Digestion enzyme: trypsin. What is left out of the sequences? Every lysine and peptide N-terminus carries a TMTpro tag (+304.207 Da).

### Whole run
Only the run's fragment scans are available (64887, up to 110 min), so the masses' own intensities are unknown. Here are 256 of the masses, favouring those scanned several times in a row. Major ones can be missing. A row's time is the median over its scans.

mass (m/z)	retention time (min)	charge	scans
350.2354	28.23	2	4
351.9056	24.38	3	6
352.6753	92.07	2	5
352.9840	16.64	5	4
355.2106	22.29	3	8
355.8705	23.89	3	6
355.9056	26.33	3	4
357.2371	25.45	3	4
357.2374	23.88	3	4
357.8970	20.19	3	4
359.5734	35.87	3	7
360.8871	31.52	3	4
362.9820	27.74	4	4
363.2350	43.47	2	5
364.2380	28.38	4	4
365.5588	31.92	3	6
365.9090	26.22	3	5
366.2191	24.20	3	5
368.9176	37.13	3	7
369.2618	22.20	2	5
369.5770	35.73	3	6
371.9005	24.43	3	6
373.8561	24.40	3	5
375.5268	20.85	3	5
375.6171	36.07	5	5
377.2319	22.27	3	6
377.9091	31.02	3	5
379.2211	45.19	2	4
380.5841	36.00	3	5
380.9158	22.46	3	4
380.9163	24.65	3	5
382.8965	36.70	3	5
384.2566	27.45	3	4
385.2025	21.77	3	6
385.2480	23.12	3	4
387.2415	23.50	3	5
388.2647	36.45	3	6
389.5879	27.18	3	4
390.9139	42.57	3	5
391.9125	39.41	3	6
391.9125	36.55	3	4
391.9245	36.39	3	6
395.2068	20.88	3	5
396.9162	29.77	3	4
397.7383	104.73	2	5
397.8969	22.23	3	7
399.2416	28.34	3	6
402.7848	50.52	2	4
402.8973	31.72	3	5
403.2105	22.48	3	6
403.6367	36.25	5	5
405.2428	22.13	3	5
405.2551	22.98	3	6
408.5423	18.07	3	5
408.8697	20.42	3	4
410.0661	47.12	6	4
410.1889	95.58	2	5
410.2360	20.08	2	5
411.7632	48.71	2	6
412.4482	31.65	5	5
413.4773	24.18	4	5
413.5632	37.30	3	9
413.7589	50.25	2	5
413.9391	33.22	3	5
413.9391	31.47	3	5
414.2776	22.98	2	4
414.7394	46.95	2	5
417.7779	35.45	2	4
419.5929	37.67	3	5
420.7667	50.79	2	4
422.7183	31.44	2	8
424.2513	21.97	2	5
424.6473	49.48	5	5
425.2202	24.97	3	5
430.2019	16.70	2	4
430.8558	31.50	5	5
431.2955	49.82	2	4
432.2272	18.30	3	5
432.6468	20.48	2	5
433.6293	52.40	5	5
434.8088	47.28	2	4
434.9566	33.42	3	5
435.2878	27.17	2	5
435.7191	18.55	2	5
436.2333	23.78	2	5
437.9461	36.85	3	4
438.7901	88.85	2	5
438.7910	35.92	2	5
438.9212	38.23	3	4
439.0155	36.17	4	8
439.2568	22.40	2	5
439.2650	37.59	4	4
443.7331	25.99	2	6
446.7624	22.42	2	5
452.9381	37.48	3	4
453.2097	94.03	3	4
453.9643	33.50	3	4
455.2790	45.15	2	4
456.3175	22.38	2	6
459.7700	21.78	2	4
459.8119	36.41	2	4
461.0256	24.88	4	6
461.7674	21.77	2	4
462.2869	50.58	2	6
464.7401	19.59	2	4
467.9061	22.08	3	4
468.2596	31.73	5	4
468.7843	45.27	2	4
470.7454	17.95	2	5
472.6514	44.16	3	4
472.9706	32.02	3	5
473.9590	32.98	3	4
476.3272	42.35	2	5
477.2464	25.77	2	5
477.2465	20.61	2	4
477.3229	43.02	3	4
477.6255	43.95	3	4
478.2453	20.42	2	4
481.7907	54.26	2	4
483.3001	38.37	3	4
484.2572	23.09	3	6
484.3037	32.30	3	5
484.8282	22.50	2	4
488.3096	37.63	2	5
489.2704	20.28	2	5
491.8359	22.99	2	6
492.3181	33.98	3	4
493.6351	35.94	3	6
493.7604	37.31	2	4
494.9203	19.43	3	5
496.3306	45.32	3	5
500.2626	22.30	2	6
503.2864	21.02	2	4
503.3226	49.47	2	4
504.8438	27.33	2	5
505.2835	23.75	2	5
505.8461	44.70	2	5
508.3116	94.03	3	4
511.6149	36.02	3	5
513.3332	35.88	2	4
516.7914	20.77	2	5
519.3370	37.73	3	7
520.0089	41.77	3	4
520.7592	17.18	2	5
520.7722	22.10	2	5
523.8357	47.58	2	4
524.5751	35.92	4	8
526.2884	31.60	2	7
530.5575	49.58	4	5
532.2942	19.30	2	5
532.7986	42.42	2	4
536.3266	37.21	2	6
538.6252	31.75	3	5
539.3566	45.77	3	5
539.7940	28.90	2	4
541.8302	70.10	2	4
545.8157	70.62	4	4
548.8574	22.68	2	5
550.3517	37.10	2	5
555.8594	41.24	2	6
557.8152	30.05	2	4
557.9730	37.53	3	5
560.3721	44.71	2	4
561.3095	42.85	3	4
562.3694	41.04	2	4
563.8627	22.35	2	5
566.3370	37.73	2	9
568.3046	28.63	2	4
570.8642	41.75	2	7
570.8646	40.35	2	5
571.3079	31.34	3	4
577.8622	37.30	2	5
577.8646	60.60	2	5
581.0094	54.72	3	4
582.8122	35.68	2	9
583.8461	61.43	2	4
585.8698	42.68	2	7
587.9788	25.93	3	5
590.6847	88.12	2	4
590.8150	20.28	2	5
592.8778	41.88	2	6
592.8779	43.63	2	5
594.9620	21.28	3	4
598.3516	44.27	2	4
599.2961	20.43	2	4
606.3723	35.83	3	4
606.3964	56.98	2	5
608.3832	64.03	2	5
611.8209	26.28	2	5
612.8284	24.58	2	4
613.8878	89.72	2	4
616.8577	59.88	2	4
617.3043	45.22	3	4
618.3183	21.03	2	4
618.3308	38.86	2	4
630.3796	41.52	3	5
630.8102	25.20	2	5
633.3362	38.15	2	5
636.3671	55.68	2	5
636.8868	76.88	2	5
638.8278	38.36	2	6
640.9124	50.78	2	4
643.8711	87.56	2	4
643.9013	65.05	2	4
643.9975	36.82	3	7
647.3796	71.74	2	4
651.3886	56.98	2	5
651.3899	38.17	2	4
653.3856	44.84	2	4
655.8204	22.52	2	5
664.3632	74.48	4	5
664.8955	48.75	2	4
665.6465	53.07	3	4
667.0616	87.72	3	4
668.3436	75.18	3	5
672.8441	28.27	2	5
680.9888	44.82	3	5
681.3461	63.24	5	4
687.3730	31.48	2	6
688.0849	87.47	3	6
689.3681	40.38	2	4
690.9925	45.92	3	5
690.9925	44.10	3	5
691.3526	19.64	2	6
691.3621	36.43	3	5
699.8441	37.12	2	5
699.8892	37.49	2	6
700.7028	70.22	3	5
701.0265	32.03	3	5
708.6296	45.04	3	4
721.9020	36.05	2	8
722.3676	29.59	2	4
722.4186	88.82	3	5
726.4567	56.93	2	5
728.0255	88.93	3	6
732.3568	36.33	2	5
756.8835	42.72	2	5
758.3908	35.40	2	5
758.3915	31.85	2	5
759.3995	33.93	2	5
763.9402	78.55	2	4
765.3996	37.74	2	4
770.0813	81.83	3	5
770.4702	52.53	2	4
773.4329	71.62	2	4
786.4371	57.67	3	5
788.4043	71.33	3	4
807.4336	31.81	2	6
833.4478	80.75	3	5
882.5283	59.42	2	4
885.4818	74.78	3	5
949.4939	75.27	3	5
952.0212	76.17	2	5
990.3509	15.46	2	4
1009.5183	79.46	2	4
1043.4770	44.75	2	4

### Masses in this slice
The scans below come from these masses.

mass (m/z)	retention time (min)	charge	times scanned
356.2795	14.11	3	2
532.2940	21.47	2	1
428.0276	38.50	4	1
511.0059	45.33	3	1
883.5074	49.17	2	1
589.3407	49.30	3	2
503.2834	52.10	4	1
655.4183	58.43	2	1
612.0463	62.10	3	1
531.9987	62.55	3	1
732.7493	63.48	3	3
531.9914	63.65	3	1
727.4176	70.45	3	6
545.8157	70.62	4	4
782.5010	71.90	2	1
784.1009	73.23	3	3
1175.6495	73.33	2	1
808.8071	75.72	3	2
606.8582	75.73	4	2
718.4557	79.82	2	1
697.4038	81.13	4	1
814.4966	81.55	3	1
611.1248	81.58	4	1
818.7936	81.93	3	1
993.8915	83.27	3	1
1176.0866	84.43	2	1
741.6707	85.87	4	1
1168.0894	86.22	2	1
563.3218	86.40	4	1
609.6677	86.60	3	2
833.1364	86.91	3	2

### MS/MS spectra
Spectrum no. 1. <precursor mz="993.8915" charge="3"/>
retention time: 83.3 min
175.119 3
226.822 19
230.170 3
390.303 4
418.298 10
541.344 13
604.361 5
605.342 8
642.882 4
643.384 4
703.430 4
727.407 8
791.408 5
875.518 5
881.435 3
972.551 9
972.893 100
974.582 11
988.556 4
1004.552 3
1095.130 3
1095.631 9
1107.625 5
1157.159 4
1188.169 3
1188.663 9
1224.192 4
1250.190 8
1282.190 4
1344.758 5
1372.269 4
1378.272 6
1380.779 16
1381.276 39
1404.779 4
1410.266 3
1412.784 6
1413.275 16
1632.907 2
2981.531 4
Ranking:
* LGEVTAVPGRPIPVAQLADADALM(ox)VR (good)
Peaks accounted for: y1 at 175.12, a1 at 390.30, b1 at 418.30, y5-CH4SO at 541.34, b3 at 604.36, y5 at 605.34, b10++ at 642.88, b10++ isotope at 643.38, b4 at 703.43, y7-CH4SO at 727.41, y7 at 791.41, b6 at 875.52, b7 at 974.58, b19++ at 1095.13, b21++ at 1188.17, y23++ at 1188.66

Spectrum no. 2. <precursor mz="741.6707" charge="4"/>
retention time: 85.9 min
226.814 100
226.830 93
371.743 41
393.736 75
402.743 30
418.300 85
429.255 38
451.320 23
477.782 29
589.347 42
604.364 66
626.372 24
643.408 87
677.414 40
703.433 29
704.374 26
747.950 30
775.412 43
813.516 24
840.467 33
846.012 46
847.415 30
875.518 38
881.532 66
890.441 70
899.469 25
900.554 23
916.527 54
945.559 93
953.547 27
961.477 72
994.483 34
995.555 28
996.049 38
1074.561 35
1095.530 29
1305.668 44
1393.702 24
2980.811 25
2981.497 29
Compared with scan 1, the neutral mass is about 16.00 Da lighter. Shared peaks include scan 1's b1, b3, b4 and b6. Moved by the same mass: scan 1's y5 to 589.35, y7 to 775.41.
Ranking:
* LGEVTAVPGRPIPVAQLADADALMVR (firm)
Peaks accounted for: b1 at 418.30, y5 at 589.35, b3 at 604.36, b4 at 703.43, y6 at 704.37, b12++ at 747.95, y7 at 775.41, y16++ at 840.47, b14++ at 846.01, b6 at 875.52, b15++ at 881.53, y8 at 890.44, b16++ at 945.56, y9 at 961.48, y19++ at 995.56, y19++ isotope at 996.05, y10 at 1074.56

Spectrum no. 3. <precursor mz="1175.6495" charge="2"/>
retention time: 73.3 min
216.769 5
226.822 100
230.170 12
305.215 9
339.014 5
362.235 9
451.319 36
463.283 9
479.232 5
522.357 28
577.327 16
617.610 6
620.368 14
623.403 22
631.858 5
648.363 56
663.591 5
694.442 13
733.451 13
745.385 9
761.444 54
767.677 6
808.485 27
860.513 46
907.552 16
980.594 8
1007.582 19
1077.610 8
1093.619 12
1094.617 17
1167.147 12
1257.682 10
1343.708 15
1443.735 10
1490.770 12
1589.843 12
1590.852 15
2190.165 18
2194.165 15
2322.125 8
Ranking:
* GTNAIVFSYGEVNATAK (firm)
Peaks accounted for: cleaved tag at 305.22, b1 at 362.24, y1 at 451.32, b2 at 463.28, y2 at 522.36, b3 at 577.33, a4 at 620.37, y3 at 623.40, b4 at 648.36, y4 at 694.44, a5 at 733.45, b5 at 761.44, y5 at 808.49, b6 at 860.51, y6 at 907.55, b7 at 1007.58, y8 at 1093.62, b8 at 1094.62, parent-NH3++ at 1167.15, b9 at 1257.68, y10 at 1343.71, b11 at 1443.74, y11 at 1490.77, y12 at 1589.84, y12 isotope at 1590.85

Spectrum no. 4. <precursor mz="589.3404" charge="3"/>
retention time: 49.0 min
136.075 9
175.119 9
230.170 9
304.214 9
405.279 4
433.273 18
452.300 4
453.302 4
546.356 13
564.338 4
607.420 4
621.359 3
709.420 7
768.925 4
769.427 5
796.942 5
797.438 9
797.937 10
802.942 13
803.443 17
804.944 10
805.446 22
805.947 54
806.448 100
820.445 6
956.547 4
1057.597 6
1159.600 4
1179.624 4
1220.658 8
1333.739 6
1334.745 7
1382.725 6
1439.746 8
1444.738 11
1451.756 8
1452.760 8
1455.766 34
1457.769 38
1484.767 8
Ranking:
* QLYTGYEKR (firm)
Peaks accounted for: immonium Y at 136.08, y1 at 175.12, y2++ at 304.21, a1 at 405.28, b1 at 433.27, b2 at 546.36, y2 at 607.42, b3 at 709.42, y5 at 956.55, y6 at 1057.60, b7 at 1159.60, y7 at 1220.66, y8 at 1333.74, y8 isotope at 1334.75

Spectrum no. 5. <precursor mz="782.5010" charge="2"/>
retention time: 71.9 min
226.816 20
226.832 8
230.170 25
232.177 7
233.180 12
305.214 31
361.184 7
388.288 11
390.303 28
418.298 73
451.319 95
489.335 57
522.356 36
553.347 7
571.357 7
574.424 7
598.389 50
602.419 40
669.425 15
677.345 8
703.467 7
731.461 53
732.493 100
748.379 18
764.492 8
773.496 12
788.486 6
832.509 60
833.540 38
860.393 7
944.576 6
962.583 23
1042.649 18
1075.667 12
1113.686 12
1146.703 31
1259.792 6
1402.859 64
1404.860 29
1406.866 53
Ranking:
* IAIETPIAK (firm)
Peaks accounted for: cleaved tag at 305.21, a1 at 390.30, b1 at 418.30, y1 at 451.32, b2 at 489.34, y2 at 522.36, a3 at 574.42, b3 at 602.42, a4 at 703.47, b4 at 731.46, y4 at 732.49, parent-H2O++ at 773.50, b5 at 832.51, y5 at 833.54, y6-H2O at 944.58, y6 at 962.58, b7 at 1042.65, y7 at 1075.67, b8 at 1113.69, y8 at 1146.70

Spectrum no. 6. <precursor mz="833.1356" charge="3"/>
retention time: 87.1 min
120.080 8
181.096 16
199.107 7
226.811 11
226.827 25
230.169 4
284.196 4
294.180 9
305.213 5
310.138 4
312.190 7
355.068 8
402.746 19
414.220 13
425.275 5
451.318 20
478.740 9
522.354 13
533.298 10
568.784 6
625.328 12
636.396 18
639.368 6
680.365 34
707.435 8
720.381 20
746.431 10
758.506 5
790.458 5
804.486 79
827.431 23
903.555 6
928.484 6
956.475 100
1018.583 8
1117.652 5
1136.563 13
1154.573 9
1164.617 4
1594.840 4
Ranking:
* GGNFFQ(deam)PTILVDVPANAK (firm)
Peaks accounted for: immonium F at 120.08, int(PT-H2O) at 181.10, int(PT) at 199.11, int(PTI-H2O) at 294.18, cleaved tag at 305.21, int(PTI) at 312.19, y5++ at 402.75, int(PTIL) at 425.28, y1 at 451.32, y2 at 522.35, b3 at 533.30, y3 at 636.40, int(PTILVD) at 639.37, b4 at 680.37, y4 at 707.44, y5 at 804.49, b5 at 827.43, y6 at 903.56, a6 at 928.48, b6 at 956.48, y7 at 1018.58, y8 at 1117.65, b8-H2O at 1136.56, b8 at 1154.57, b12 at 1594.84

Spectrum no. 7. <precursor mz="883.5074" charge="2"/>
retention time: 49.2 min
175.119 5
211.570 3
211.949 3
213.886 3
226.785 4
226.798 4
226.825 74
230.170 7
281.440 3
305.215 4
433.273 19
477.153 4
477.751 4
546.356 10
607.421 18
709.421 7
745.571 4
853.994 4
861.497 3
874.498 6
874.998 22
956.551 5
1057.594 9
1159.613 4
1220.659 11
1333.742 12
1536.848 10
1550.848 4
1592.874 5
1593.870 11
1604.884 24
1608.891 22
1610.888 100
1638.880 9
Same neutral mass as scan 4, in a different charge state and at about the same time. The peaks in common include that scan's b2, b3, y1, y2, y5, y6, y7 and y8.
Ranking:
* QLYTGYEKR (firm)
Peaks accounted for: y1 at 175.12, cleaved tag at 305.22, b1 at 433.27, b2 at 546.36, y2 at 607.42, b3 at 709.42, parent-H2O++ at 874.50, parent-NH3++ at 875.00, y5 at 956.55, y6 at 1057.59, y7 at 1220.66, y8 at 1333.74

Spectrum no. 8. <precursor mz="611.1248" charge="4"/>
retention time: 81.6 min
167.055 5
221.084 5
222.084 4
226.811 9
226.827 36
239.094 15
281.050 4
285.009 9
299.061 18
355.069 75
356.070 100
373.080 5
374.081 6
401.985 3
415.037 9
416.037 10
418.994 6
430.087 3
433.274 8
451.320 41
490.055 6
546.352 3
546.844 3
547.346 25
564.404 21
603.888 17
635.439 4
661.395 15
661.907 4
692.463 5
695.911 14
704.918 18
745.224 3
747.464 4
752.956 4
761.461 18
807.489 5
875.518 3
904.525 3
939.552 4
Ranking:
* QLDKLN(deam)SLLDGALK (good)
Peaks accounted for: b1 at 433.27, y1 at 451.32, b2 at 546.35, b4++ at 547.35, y2 at 564.40, b5++ at 603.89, y3 at 635.44, y4 at 692.46, b7-H2O++ at 695.91, b7++ at 704.92, b8++ at 761.46, y5 at 807.49, b10++ at 875.52, b12++ at 939.55

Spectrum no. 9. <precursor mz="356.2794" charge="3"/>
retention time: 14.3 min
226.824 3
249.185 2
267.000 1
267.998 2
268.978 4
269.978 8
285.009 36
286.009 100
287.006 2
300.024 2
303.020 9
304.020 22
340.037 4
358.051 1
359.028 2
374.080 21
Ranking: no confident match

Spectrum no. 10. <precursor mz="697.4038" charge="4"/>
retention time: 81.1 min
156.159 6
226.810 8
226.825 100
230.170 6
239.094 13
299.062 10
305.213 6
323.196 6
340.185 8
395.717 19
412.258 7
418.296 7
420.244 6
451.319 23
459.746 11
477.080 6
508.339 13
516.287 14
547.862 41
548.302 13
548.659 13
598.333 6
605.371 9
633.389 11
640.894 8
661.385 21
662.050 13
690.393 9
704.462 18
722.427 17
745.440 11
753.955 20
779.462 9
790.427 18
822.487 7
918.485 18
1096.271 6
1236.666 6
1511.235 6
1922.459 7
Ranking:
* DQLEQLAQLYADPNKK (firm)
Peaks accounted for: cleaved tag at 305.21, b1 at 420.24, y1 at 451.32, y4++ at 547.86, b2 at 548.30, y5++ at 605.37, a3 at 633.39, y6++ at 640.89, b3 at 661.39, y7++ at 722.43, b4 at 790.43, b5 at 918.49

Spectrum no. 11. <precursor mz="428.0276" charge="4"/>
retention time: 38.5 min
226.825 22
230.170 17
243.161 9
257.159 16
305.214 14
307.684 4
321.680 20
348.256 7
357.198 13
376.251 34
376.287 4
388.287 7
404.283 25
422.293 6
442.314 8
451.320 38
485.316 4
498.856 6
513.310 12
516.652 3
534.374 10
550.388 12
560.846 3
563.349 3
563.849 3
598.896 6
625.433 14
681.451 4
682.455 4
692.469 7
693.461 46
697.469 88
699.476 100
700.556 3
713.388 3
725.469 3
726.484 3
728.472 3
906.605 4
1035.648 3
Ranking:
* AHEALKK (firm)
Peaks accounted for: b2++ at 257.16, cleaved tag at 305.21, b3++ at 321.68, a1 at 348.26, b4++ at 357.20, b1 at 376.25, y2++ at 442.31, y1 at 451.32, a2 at 485.32, y3++ at 498.86, b2 at 513.31, y4++ at 534.37, y5++ at 598.90, b4 at 713.39

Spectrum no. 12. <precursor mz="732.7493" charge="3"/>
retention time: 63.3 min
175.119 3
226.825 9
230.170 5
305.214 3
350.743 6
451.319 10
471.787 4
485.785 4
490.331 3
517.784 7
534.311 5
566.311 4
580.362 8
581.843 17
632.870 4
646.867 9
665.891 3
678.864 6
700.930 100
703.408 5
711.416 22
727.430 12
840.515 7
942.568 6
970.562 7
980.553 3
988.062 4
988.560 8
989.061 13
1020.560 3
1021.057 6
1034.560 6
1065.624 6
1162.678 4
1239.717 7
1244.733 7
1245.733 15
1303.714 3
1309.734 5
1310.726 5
Ranking:
* RVPETM(ox)PPQLFEK (firm)
Peaks accounted for: cleaved tag at 305.21, y1 at 451.32, b6++ at 517.78, b7++ at 566.31, y2 at 580.36, y7++ at 581.84, b9++ at 678.86, parent-CH4SO+++ at 711.42, y3 at 727.43, y4 at 840.52, b6-CH4SO at 970.56, b6 at 1034.56, y6 at 1065.62, y7 at 1162.68

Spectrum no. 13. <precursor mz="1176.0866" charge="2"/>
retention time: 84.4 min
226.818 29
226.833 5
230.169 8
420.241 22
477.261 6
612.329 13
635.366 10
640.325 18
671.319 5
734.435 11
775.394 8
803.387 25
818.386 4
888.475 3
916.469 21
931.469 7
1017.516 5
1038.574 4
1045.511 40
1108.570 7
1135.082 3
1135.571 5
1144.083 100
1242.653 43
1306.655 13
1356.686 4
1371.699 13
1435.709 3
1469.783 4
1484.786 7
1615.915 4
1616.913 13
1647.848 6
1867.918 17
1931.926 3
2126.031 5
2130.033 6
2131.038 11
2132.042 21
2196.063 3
Ranking:
* DGYYLEPTILFGQNNM(ox)R (firm)
Peaks accounted for: b1 at 420.24, b2 at 477.26, a3 at 612.33, b3 at 640.33, y6-CH4SO at 671.32, a4 at 775.39, b4 at 803.39, y7-CH4SO at 818.39, a5 at 888.48, b5 at 916.47, y8-CH4SO at 931.47, a6 at 1017.52, b6 at 1045.51, parent-CH4SO++ at 1144.08, y11-CH4SO at 1242.65, y11 at 1306.66, b9 at 1356.69, y12-CH4SO at 1371.70, y12 at 1435.71, b10 at 1469.78, y13-CH4SO at 1484.79, y14-CH4SO at 1647.85, y16-CH4SO at 1867.92, y16 at 1931.93

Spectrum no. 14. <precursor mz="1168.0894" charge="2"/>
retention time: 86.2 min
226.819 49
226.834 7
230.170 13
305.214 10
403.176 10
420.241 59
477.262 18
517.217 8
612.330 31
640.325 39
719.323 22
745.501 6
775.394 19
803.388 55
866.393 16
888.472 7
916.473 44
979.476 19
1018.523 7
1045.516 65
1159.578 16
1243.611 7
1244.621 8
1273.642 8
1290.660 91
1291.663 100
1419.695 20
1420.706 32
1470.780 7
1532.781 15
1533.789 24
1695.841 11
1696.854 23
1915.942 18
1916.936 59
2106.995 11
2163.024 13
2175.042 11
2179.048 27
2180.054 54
Against scan 13, this peptide measures about 15.99 Da lighter. Recurring here: scan 13's b1, b2, b3, b4, b5 and b6. Shifted by that mass: scan 13's y11 to 1290.66, y12 to 1419.70.
Ranking:
* DGYYLEPTILFGQNNMR (firm)
Peaks accounted for: cleaved tag at 305.21, y3-NH3 at 403.18, b1 at 420.24, b2 at 477.26, y4-NH3 at 517.22, a3 at 612.33, b3 at 640.33, y6 at 719.32, a4 at 775.39, b4 at 803.39, y7 at 866.39, a5 at 888.47, b5 at 916.47, y8 at 979.48, b6 at 1045.52, parent-NH3++ at 1159.58, b8 at 1243.61, b8 isotope at 1244.62, y11-NH3 at 1273.64, y11 at 1290.66, y11 isotope at 1291.66, y12 at 1419.70, y12 isotope at 1420.71, y13 at 1532.78, y13 isotope at 1533.79, y14 at 1695.84, y14 isotope at 1696.85

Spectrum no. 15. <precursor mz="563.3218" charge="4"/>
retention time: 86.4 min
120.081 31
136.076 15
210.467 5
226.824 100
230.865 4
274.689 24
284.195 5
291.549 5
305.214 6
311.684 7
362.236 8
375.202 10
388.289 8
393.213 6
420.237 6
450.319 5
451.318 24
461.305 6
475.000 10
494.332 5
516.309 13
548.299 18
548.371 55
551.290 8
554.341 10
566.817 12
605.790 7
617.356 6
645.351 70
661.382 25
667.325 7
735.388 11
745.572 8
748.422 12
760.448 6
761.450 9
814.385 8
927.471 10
Ranking:
* GPGEPPPTLLEYFPK (good)
Peaks accounted for: immonium F at 120.08, immonium Y at 136.08, y2++ at 274.69, cleaved tag at 305.21, b1 at 362.24, int(PPPT) at 393.21, y1 at 451.32, b3 at 516.31, y2 at 548.37, a4 at 617.36, b4 at 645.35

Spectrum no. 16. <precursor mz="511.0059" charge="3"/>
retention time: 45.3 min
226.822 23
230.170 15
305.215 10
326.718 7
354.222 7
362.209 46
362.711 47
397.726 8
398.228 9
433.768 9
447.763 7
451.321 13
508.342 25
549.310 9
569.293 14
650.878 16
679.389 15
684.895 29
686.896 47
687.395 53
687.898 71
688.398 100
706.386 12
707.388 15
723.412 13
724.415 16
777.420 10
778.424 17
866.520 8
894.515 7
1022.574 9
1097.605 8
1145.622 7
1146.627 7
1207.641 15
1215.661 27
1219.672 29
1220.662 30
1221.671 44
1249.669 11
Ranking: none found

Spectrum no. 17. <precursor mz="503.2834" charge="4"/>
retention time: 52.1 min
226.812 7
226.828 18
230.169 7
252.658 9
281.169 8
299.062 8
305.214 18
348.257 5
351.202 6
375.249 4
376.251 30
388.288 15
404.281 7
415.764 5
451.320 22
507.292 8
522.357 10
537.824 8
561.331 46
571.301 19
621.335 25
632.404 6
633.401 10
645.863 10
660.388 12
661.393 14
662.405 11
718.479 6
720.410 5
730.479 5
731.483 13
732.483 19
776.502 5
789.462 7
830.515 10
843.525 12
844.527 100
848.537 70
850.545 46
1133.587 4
Ranking:
* AMNVSEAKPMAPR (firm)
Peaks accounted for: cleaved tag at 305.21, a1 at 348.26, b1 at 376.25, b2 at 507.29, y7++ at 537.82, y5 at 571.30, b3 at 621.34, y9++ at 645.86

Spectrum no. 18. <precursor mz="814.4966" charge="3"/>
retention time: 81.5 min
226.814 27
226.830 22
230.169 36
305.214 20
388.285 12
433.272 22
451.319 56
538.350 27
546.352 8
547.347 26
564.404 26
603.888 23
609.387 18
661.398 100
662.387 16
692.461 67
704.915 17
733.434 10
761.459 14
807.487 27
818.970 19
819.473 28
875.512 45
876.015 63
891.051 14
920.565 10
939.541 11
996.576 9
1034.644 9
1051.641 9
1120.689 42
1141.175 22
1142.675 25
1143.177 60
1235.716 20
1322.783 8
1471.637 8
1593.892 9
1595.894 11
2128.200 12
Same neutral mass as scan 8, in a different charge state and at about the same time. Shared peaks include scan 8's b7++, b8++, b10++, b12++, y1, y2, y4 and y5.
Ranking:
* QLDKLN(deam)SLLDGALK (firm)
Peaks accounted for: cleaved tag at 305.21, b1 at 433.27, y1 at 451.32, b2 at 546.35, b4++ at 547.35, y2 at 564.40, b5++ at 603.89, b6++ at 661.40, y4 at 692.46, b7++ at 704.92, b8++ at 761.46, y5 at 807.49, b10++ at 875.51, b10++ isotope at 876.02, y11++ at 891.05, y6 at 920.57, b12++ at 939.54, y8 at 1120.69, y9 at 1235.72

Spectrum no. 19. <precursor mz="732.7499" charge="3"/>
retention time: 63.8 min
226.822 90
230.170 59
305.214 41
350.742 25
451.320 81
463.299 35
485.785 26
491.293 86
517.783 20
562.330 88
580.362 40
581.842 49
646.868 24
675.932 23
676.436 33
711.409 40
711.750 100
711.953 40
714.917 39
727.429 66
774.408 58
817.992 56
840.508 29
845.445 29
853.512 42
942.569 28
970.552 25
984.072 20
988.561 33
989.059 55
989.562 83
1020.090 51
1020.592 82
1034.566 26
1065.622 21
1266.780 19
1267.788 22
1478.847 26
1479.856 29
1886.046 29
The same precursor as scan 12 and at about the same time. The peaks in common include that scan's b6, b6++, y1, y2, y3, y4, y6 and y7++.
Ranking:
* RVPETM(ox)PPQLFEK (firm)
Peaks accounted for: cleaved tag at 305.21, y1 at 451.32, b6++ at 517.78, y2 at 580.36, y7++ at 581.84, y3 at 727.43, y4 at 840.51, b6 at 1034.57, y6 at 1065.62

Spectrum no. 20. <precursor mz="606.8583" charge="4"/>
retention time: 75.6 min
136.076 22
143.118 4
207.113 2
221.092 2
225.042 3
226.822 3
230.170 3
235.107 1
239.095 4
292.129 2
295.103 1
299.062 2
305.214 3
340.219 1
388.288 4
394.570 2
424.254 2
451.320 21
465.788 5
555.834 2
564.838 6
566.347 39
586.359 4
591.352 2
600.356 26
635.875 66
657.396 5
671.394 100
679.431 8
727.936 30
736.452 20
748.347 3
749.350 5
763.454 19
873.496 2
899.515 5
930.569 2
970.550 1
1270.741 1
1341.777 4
Ranking:
* RIINEPTAAALAYGLDK (firm)
Peaks accounted for: immonium Y at 136.08, int(AY-CO) at 207.11, int(YG) at 221.09, int(AY) at 235.11, int(AYG) at 292.13, cleaved tag at 305.21, y3++ at 340.22, y1 at 451.32, b5++ at 465.79, b7-H2O++ at 555.83, b7++ at 564.84, y2 at 566.35, b8-H2O++ at 591.35, b8++ at 600.36, b9++ at 635.88, b10++ at 671.39, y3 at 679.43, b11++ at 727.94, y4 at 736.45, b12++ at 763.45, b14++ at 873.50, y5 at 899.52, b5 at 930.57, y6 at 970.55, b9 at 1270.74, b10 at 1341.78

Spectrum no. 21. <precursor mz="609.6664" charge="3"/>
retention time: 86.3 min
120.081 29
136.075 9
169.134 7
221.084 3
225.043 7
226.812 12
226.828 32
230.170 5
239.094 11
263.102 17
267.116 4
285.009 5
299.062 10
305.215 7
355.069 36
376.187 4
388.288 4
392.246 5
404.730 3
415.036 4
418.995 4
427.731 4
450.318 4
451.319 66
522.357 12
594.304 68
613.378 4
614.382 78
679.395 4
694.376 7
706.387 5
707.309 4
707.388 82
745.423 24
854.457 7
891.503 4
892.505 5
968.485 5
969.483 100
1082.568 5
Ranking:
* SSDLFDLMYK (firm)
Peaks accounted for: immonium F at 120.08, immonium Y at 136.08, int(FD) at 263.10, cleaved tag at 305.22, int(DLF) at 376.19, b1 at 392.25, y1 at 451.32, b3 at 594.30, y2 at 614.38, a4 at 679.40, b4 at 707.39, y3 at 745.42, b5 at 854.46, b6 at 969.48, b7 at 1082.57

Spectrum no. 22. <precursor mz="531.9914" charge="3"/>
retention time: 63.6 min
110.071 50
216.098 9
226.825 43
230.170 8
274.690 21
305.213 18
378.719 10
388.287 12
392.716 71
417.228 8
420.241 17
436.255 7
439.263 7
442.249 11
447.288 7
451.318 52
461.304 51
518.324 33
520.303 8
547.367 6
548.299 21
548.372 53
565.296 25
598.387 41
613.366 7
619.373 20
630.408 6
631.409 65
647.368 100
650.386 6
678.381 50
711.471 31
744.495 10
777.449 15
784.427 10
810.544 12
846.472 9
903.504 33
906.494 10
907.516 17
Ranking:
* N(deam)GAVHVIFK (firm)
Peaks accounted for: immonium H at 110.07, cleaved tag at 305.21, b5++ at 392.72, b1 at 420.24, b6++ at 442.25, y1 at 451.32, a3 at 520.30, b3 at 548.30, y2 at 598.39, a4 at 619.37, b4 at 647.37, y3 at 711.47, b5 at 784.43, y4 at 810.54

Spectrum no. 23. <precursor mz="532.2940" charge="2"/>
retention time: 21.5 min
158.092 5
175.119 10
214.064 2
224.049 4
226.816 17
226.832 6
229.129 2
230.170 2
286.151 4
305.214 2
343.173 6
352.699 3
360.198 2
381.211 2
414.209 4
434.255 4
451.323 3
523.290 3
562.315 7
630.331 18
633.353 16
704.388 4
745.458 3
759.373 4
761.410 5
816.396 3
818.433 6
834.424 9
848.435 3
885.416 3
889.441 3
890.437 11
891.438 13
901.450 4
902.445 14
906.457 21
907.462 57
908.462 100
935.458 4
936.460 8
Ranking:
* EGAAAGGAR (firm)
Peaks accounted for: y1-NH3 at 158.09, y1 at 175.12, y2-NH3 at 229.13, y3-NH3 at 286.15, cleaved tag at 305.21, y4-NH3 at 343.17, y4 at 360.20, y5-NH3 at 414.21, b1 at 434.26, parent-H2O++ at 523.29, b3 at 562.32, y8 at 630.33, b4 at 633.35, b5 at 704.39, b6 at 761.41, b7 at 818.43

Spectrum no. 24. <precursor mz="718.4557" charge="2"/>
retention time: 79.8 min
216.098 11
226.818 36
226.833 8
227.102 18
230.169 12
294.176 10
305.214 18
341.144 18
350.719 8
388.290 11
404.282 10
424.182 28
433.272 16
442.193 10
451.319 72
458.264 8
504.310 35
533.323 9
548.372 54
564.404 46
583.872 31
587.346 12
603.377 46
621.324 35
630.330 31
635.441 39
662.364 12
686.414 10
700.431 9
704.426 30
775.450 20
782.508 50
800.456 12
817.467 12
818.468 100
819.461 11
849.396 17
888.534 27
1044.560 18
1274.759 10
Ranking:
* LDELLPK (speculative)
* LDELIPK (speculative)
I/L variants: identical fragment masses.
Peaks accounted for (top candidate): cleaved tag at 305.21, y1 at 451.32, b2 at 533.32, y2 at 548.37, b3 at 662.36, b4 at 775.45, b5 at 888.53

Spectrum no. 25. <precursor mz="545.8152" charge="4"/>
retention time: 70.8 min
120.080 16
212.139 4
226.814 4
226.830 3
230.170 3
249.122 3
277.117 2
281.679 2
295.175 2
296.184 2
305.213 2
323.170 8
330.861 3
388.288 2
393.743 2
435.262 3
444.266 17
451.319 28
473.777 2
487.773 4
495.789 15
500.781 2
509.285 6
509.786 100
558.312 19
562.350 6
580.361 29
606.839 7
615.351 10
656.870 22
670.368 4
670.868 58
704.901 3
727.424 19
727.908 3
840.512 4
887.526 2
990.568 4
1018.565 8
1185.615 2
Compared with scan 12, this peptide measures about 15.99 Da lighter. Recurring here: that scan's y1, y2, y3 and y4. Moved by the same mass, divided by the ion's charge: scan 12's b6 to 1018.57, b6++ to 509.79, b7++ to 558.31, b9++ to 670.87.
Ranking:
* RVPETMPPQLFEK (firm)
Peaks accounted for: immonium F at 120.08, int(FE-CO) at 249.12, int(FE) at 277.12, y2-H2O++ at 281.68, cleaved tag at 305.21, int(PPQ) at 323.17, b4++ at 393.74, b5-H2O++ at 435.26, b5++ at 444.27, y1 at 451.32, b6-H2O++ at 500.78, b6++ at 509.79, b7++ at 558.31, y2-H2O at 562.35, y2 at 580.36, b8++ at 606.84, b9++ at 670.87, y3 at 727.42, y4 at 840.51, b5 at 887.53, a6 at 990.57, b6 at 1018.57

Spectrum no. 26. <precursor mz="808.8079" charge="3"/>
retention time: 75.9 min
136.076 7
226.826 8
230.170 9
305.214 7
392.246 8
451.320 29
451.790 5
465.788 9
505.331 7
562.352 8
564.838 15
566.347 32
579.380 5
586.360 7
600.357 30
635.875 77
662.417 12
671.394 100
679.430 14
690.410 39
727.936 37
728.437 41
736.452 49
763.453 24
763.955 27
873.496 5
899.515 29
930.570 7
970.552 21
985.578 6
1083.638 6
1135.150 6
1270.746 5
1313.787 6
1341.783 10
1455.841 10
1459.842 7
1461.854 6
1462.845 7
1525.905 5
Same neutral mass as scan 20, in a different charge state and at about the same time. The peaks in common include that scan's b12++, b14++, y1, y2, y3, y4, y5 and y6.
Ranking:
* RIINEPTAAALAYGLDK (firm)
Peaks accounted for: immonium Y at 136.08, cleaved tag at 305.21, y1 at 451.32, b5++ at 465.79, b7++ at 564.84, y2 at 566.35, b8++ at 600.36, b9++ at 635.88, b10++ at 671.39, y3 at 679.43, b11++ at 727.94, b11++ isotope at 728.44, y4 at 736.45, b12++ at 763.45, b12++ isotope at 763.96, b14++ at 873.50, y5 at 899.52, b5 at 930.57, y6 at 970.55, y7 at 1083.64, b9 at 1270.75, a10 at 1313.79, b10 at 1341.78, b12 at 1525.91

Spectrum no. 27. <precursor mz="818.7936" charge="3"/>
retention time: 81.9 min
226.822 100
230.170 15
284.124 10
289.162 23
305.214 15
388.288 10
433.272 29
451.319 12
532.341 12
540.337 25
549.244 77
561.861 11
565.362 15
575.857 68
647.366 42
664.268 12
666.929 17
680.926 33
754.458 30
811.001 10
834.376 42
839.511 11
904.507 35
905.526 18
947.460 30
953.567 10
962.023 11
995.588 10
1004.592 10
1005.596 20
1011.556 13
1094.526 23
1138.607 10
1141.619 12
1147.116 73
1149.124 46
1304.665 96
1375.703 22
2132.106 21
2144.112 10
Ranking:
* QVDKAPLFIGIDMEGGR (firm)
Peaks accounted for: y3 at 289.16, cleaved tag at 305.21, b1 at 433.27, b2 at 532.34, b4++ at 540.34, y5 at 549.24, b5++ at 575.86, b3 at 647.37, y6 at 664.27, b7++ at 680.93, b8++ at 754.46, b9++ at 811.00, y8 at 834.38, b10++ at 839.51, y14++ at 904.51, y9 at 947.46, b12++ at 953.57, y15++ at 962.02, y16++ at 1011.56, y10 at 1094.53, y12 at 1304.67, y13 at 1375.70

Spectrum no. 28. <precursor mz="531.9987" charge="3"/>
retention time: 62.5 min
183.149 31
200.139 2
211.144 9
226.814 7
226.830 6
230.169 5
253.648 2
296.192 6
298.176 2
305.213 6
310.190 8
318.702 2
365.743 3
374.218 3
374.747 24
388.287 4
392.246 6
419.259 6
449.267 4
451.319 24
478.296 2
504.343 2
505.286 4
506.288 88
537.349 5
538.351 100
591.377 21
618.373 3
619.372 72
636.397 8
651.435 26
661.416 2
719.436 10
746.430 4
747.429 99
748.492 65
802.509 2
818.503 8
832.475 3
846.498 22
Ranking:
* SGGIQVPISK (firm)
Peaks accounted for: int(PI-CO) at 183.15, int(PI) at 211.14, int(PIS) at 298.18, cleaved tag at 305.21, y4-H2O++ at 365.74, y4++ at 374.75, b1 at 392.25, b2 at 449.27, y1 at 451.32, a3 at 478.30, b3 at 506.29, y2 at 538.35, a4 at 591.38, b4 at 619.37, y3 at 651.44, a5 at 719.44, b5 at 747.43, y4 at 748.49, a6 at 818.50, b6 at 846.50

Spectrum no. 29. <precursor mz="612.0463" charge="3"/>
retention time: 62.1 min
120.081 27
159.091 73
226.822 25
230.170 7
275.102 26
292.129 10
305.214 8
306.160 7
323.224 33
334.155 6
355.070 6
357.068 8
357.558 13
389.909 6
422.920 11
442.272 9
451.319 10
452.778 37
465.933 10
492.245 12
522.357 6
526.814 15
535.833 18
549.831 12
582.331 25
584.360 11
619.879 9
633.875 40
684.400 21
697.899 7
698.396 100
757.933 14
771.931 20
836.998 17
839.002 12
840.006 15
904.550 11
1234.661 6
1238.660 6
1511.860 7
Ranking:
* KEADIFAK (good)
Peaks accounted for: immonium F at 120.08, cleaved tag at 305.21, y1 at 451.32, y2 at 522.36, b4++ at 526.81

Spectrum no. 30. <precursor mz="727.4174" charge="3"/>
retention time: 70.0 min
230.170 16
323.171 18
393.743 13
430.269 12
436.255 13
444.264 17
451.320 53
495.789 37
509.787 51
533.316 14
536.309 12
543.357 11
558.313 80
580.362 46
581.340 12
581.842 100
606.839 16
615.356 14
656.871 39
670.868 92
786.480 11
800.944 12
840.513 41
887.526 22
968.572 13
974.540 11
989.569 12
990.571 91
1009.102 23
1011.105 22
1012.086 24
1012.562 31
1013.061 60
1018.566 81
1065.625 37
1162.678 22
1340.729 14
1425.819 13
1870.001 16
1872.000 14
The same neutral mass as scan 25, at another charge. The peaks in common include that scan's b6, b6++, b7++, b8++, b9++, y1, y2 and y4.
Ranking:
* RVPETMPPQLFEK (firm)
Peaks accounted for: int(PPQ) at 323.17, b4++ at 393.74, int(PPQL) at 436.26, b5++ at 444.26, y1 at 451.32, b6++ at 509.79, y6++ at 533.32, b2-NH3 at 543.36, b7++ at 558.31, y2 at 580.36, y7++ at 581.84, b8++ at 606.84, b9++ at 670.87, b4 at 786.48, b11++ at 800.94, y4 at 840.51, b5 at 887.53, y5 at 968.57, a6 at 990.57, b6 at 1018.57, y6 at 1065.63, y7 at 1162.68, b9 at 1340.73

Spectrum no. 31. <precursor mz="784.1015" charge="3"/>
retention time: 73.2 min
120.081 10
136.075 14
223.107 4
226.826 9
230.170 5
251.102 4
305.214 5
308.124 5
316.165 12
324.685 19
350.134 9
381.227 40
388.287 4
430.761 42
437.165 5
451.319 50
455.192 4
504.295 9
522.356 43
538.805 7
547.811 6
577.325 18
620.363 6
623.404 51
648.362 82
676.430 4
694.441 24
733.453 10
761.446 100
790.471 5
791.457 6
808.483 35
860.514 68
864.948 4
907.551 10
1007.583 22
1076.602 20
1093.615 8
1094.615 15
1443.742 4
The same neutral mass as scan 3, in a different charge state and at about the same time. The peaks in common include that scan's b11, y1, y2, y3, y4, y5, y6 and y8.
Ranking:
* GTNAIVFSYGEVNATAK (firm)
Peaks accounted for: immonium F at 120.08, immonium Y at 136.08, int(SY-CO) at 223.11, int(SY) at 251.10, cleaved tag at 305.21, int(SYG) at 308.12, int(YGE) at 350.13, int(SYGE) at 437.17, y1 at 451.32, int(FSYG) at 455.19, y2 at 522.36, b3 at 577.33, y3 at 623.40, b4 at 648.36, y4-H2O at 676.43, y4 at 694.44, a5 at 733.45, b5 at 761.45, y5-H2O at 790.47, y5-NH3 at 791.46, y5 at 808.48, b6 at 860.51, y6 at 907.55, b7 at 1007.58, b8-H2O at 1076.60, y8 at 1093.62, b8 at 1094.62, b11 at 1443.74

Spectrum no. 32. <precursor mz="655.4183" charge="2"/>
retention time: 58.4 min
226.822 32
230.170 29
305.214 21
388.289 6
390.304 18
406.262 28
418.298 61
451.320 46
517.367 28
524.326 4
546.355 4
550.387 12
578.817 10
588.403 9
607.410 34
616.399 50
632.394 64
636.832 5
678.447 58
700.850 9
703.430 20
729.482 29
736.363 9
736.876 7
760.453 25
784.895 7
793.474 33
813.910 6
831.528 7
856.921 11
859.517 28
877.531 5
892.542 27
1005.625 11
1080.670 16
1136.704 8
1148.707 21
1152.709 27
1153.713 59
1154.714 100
Ranking:
* LVDAGVK (firm)
Peaks accounted for: cleaved tag at 305.21, a1 at 390.30, b1 at 418.30, y1 at 451.32, b2 at 517.37, y2 at 550.39, y3 at 607.41, b3 at 632.39, y4 at 678.45, b4 at 703.43, b5 at 760.45, y5 at 793.47, a6 at 831.53, b6 at 859.52, y6 at 892.54

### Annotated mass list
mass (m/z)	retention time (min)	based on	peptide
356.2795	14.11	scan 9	unknown
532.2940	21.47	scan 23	EGAAAGGAR
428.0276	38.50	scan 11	AHEALKK
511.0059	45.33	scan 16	unknown
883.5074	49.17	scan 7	QLYTGYEKR
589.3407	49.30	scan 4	QLYTGYEKR
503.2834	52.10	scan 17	AMNVSEAKPMAPR
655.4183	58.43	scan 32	LVDAGVK
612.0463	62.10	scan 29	KEADIFAK
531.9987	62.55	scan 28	SGGIQVPISK
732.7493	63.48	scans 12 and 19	RVPETM(ox)PPQLFEK
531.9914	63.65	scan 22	N(deam)GAVHVIFK
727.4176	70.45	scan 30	RVPETMPPQLFEK
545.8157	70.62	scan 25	RVPETMPPQLFEK
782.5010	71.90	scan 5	IAIETPIAK
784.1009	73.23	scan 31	GTNAIVFSYGEVNATAK
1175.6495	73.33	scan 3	GTNAIVFSYGEVNATAK
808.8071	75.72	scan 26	RIINEPTAAALAYGLDK
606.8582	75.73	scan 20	RIINEPTAAALAYGLDK
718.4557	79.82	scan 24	LDELLPK (only a guess)
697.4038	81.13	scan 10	DQLEQLAQLYADPNKK
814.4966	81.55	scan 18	QLDKLN(deam)SLLDGALK
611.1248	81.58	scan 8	QLDKLN(deam)SLLDGALK
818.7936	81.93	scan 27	QVDKAPLFIGIDMEGGR
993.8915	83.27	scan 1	LGEVTAVPGRPIPVAQLADADALM(ox)VR
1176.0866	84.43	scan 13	DGYYLEPTILFGQNNM(ox)R
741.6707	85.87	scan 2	LGEVTAVPGRPIPVAQLADADALMVR
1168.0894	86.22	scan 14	DGYYLEPTILFGQNNMR
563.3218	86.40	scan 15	GPGEPPPTLLEYFPK
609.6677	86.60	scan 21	SSDLFDLMYK
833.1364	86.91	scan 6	GGNFFQ(deam)PTILVDVPANAK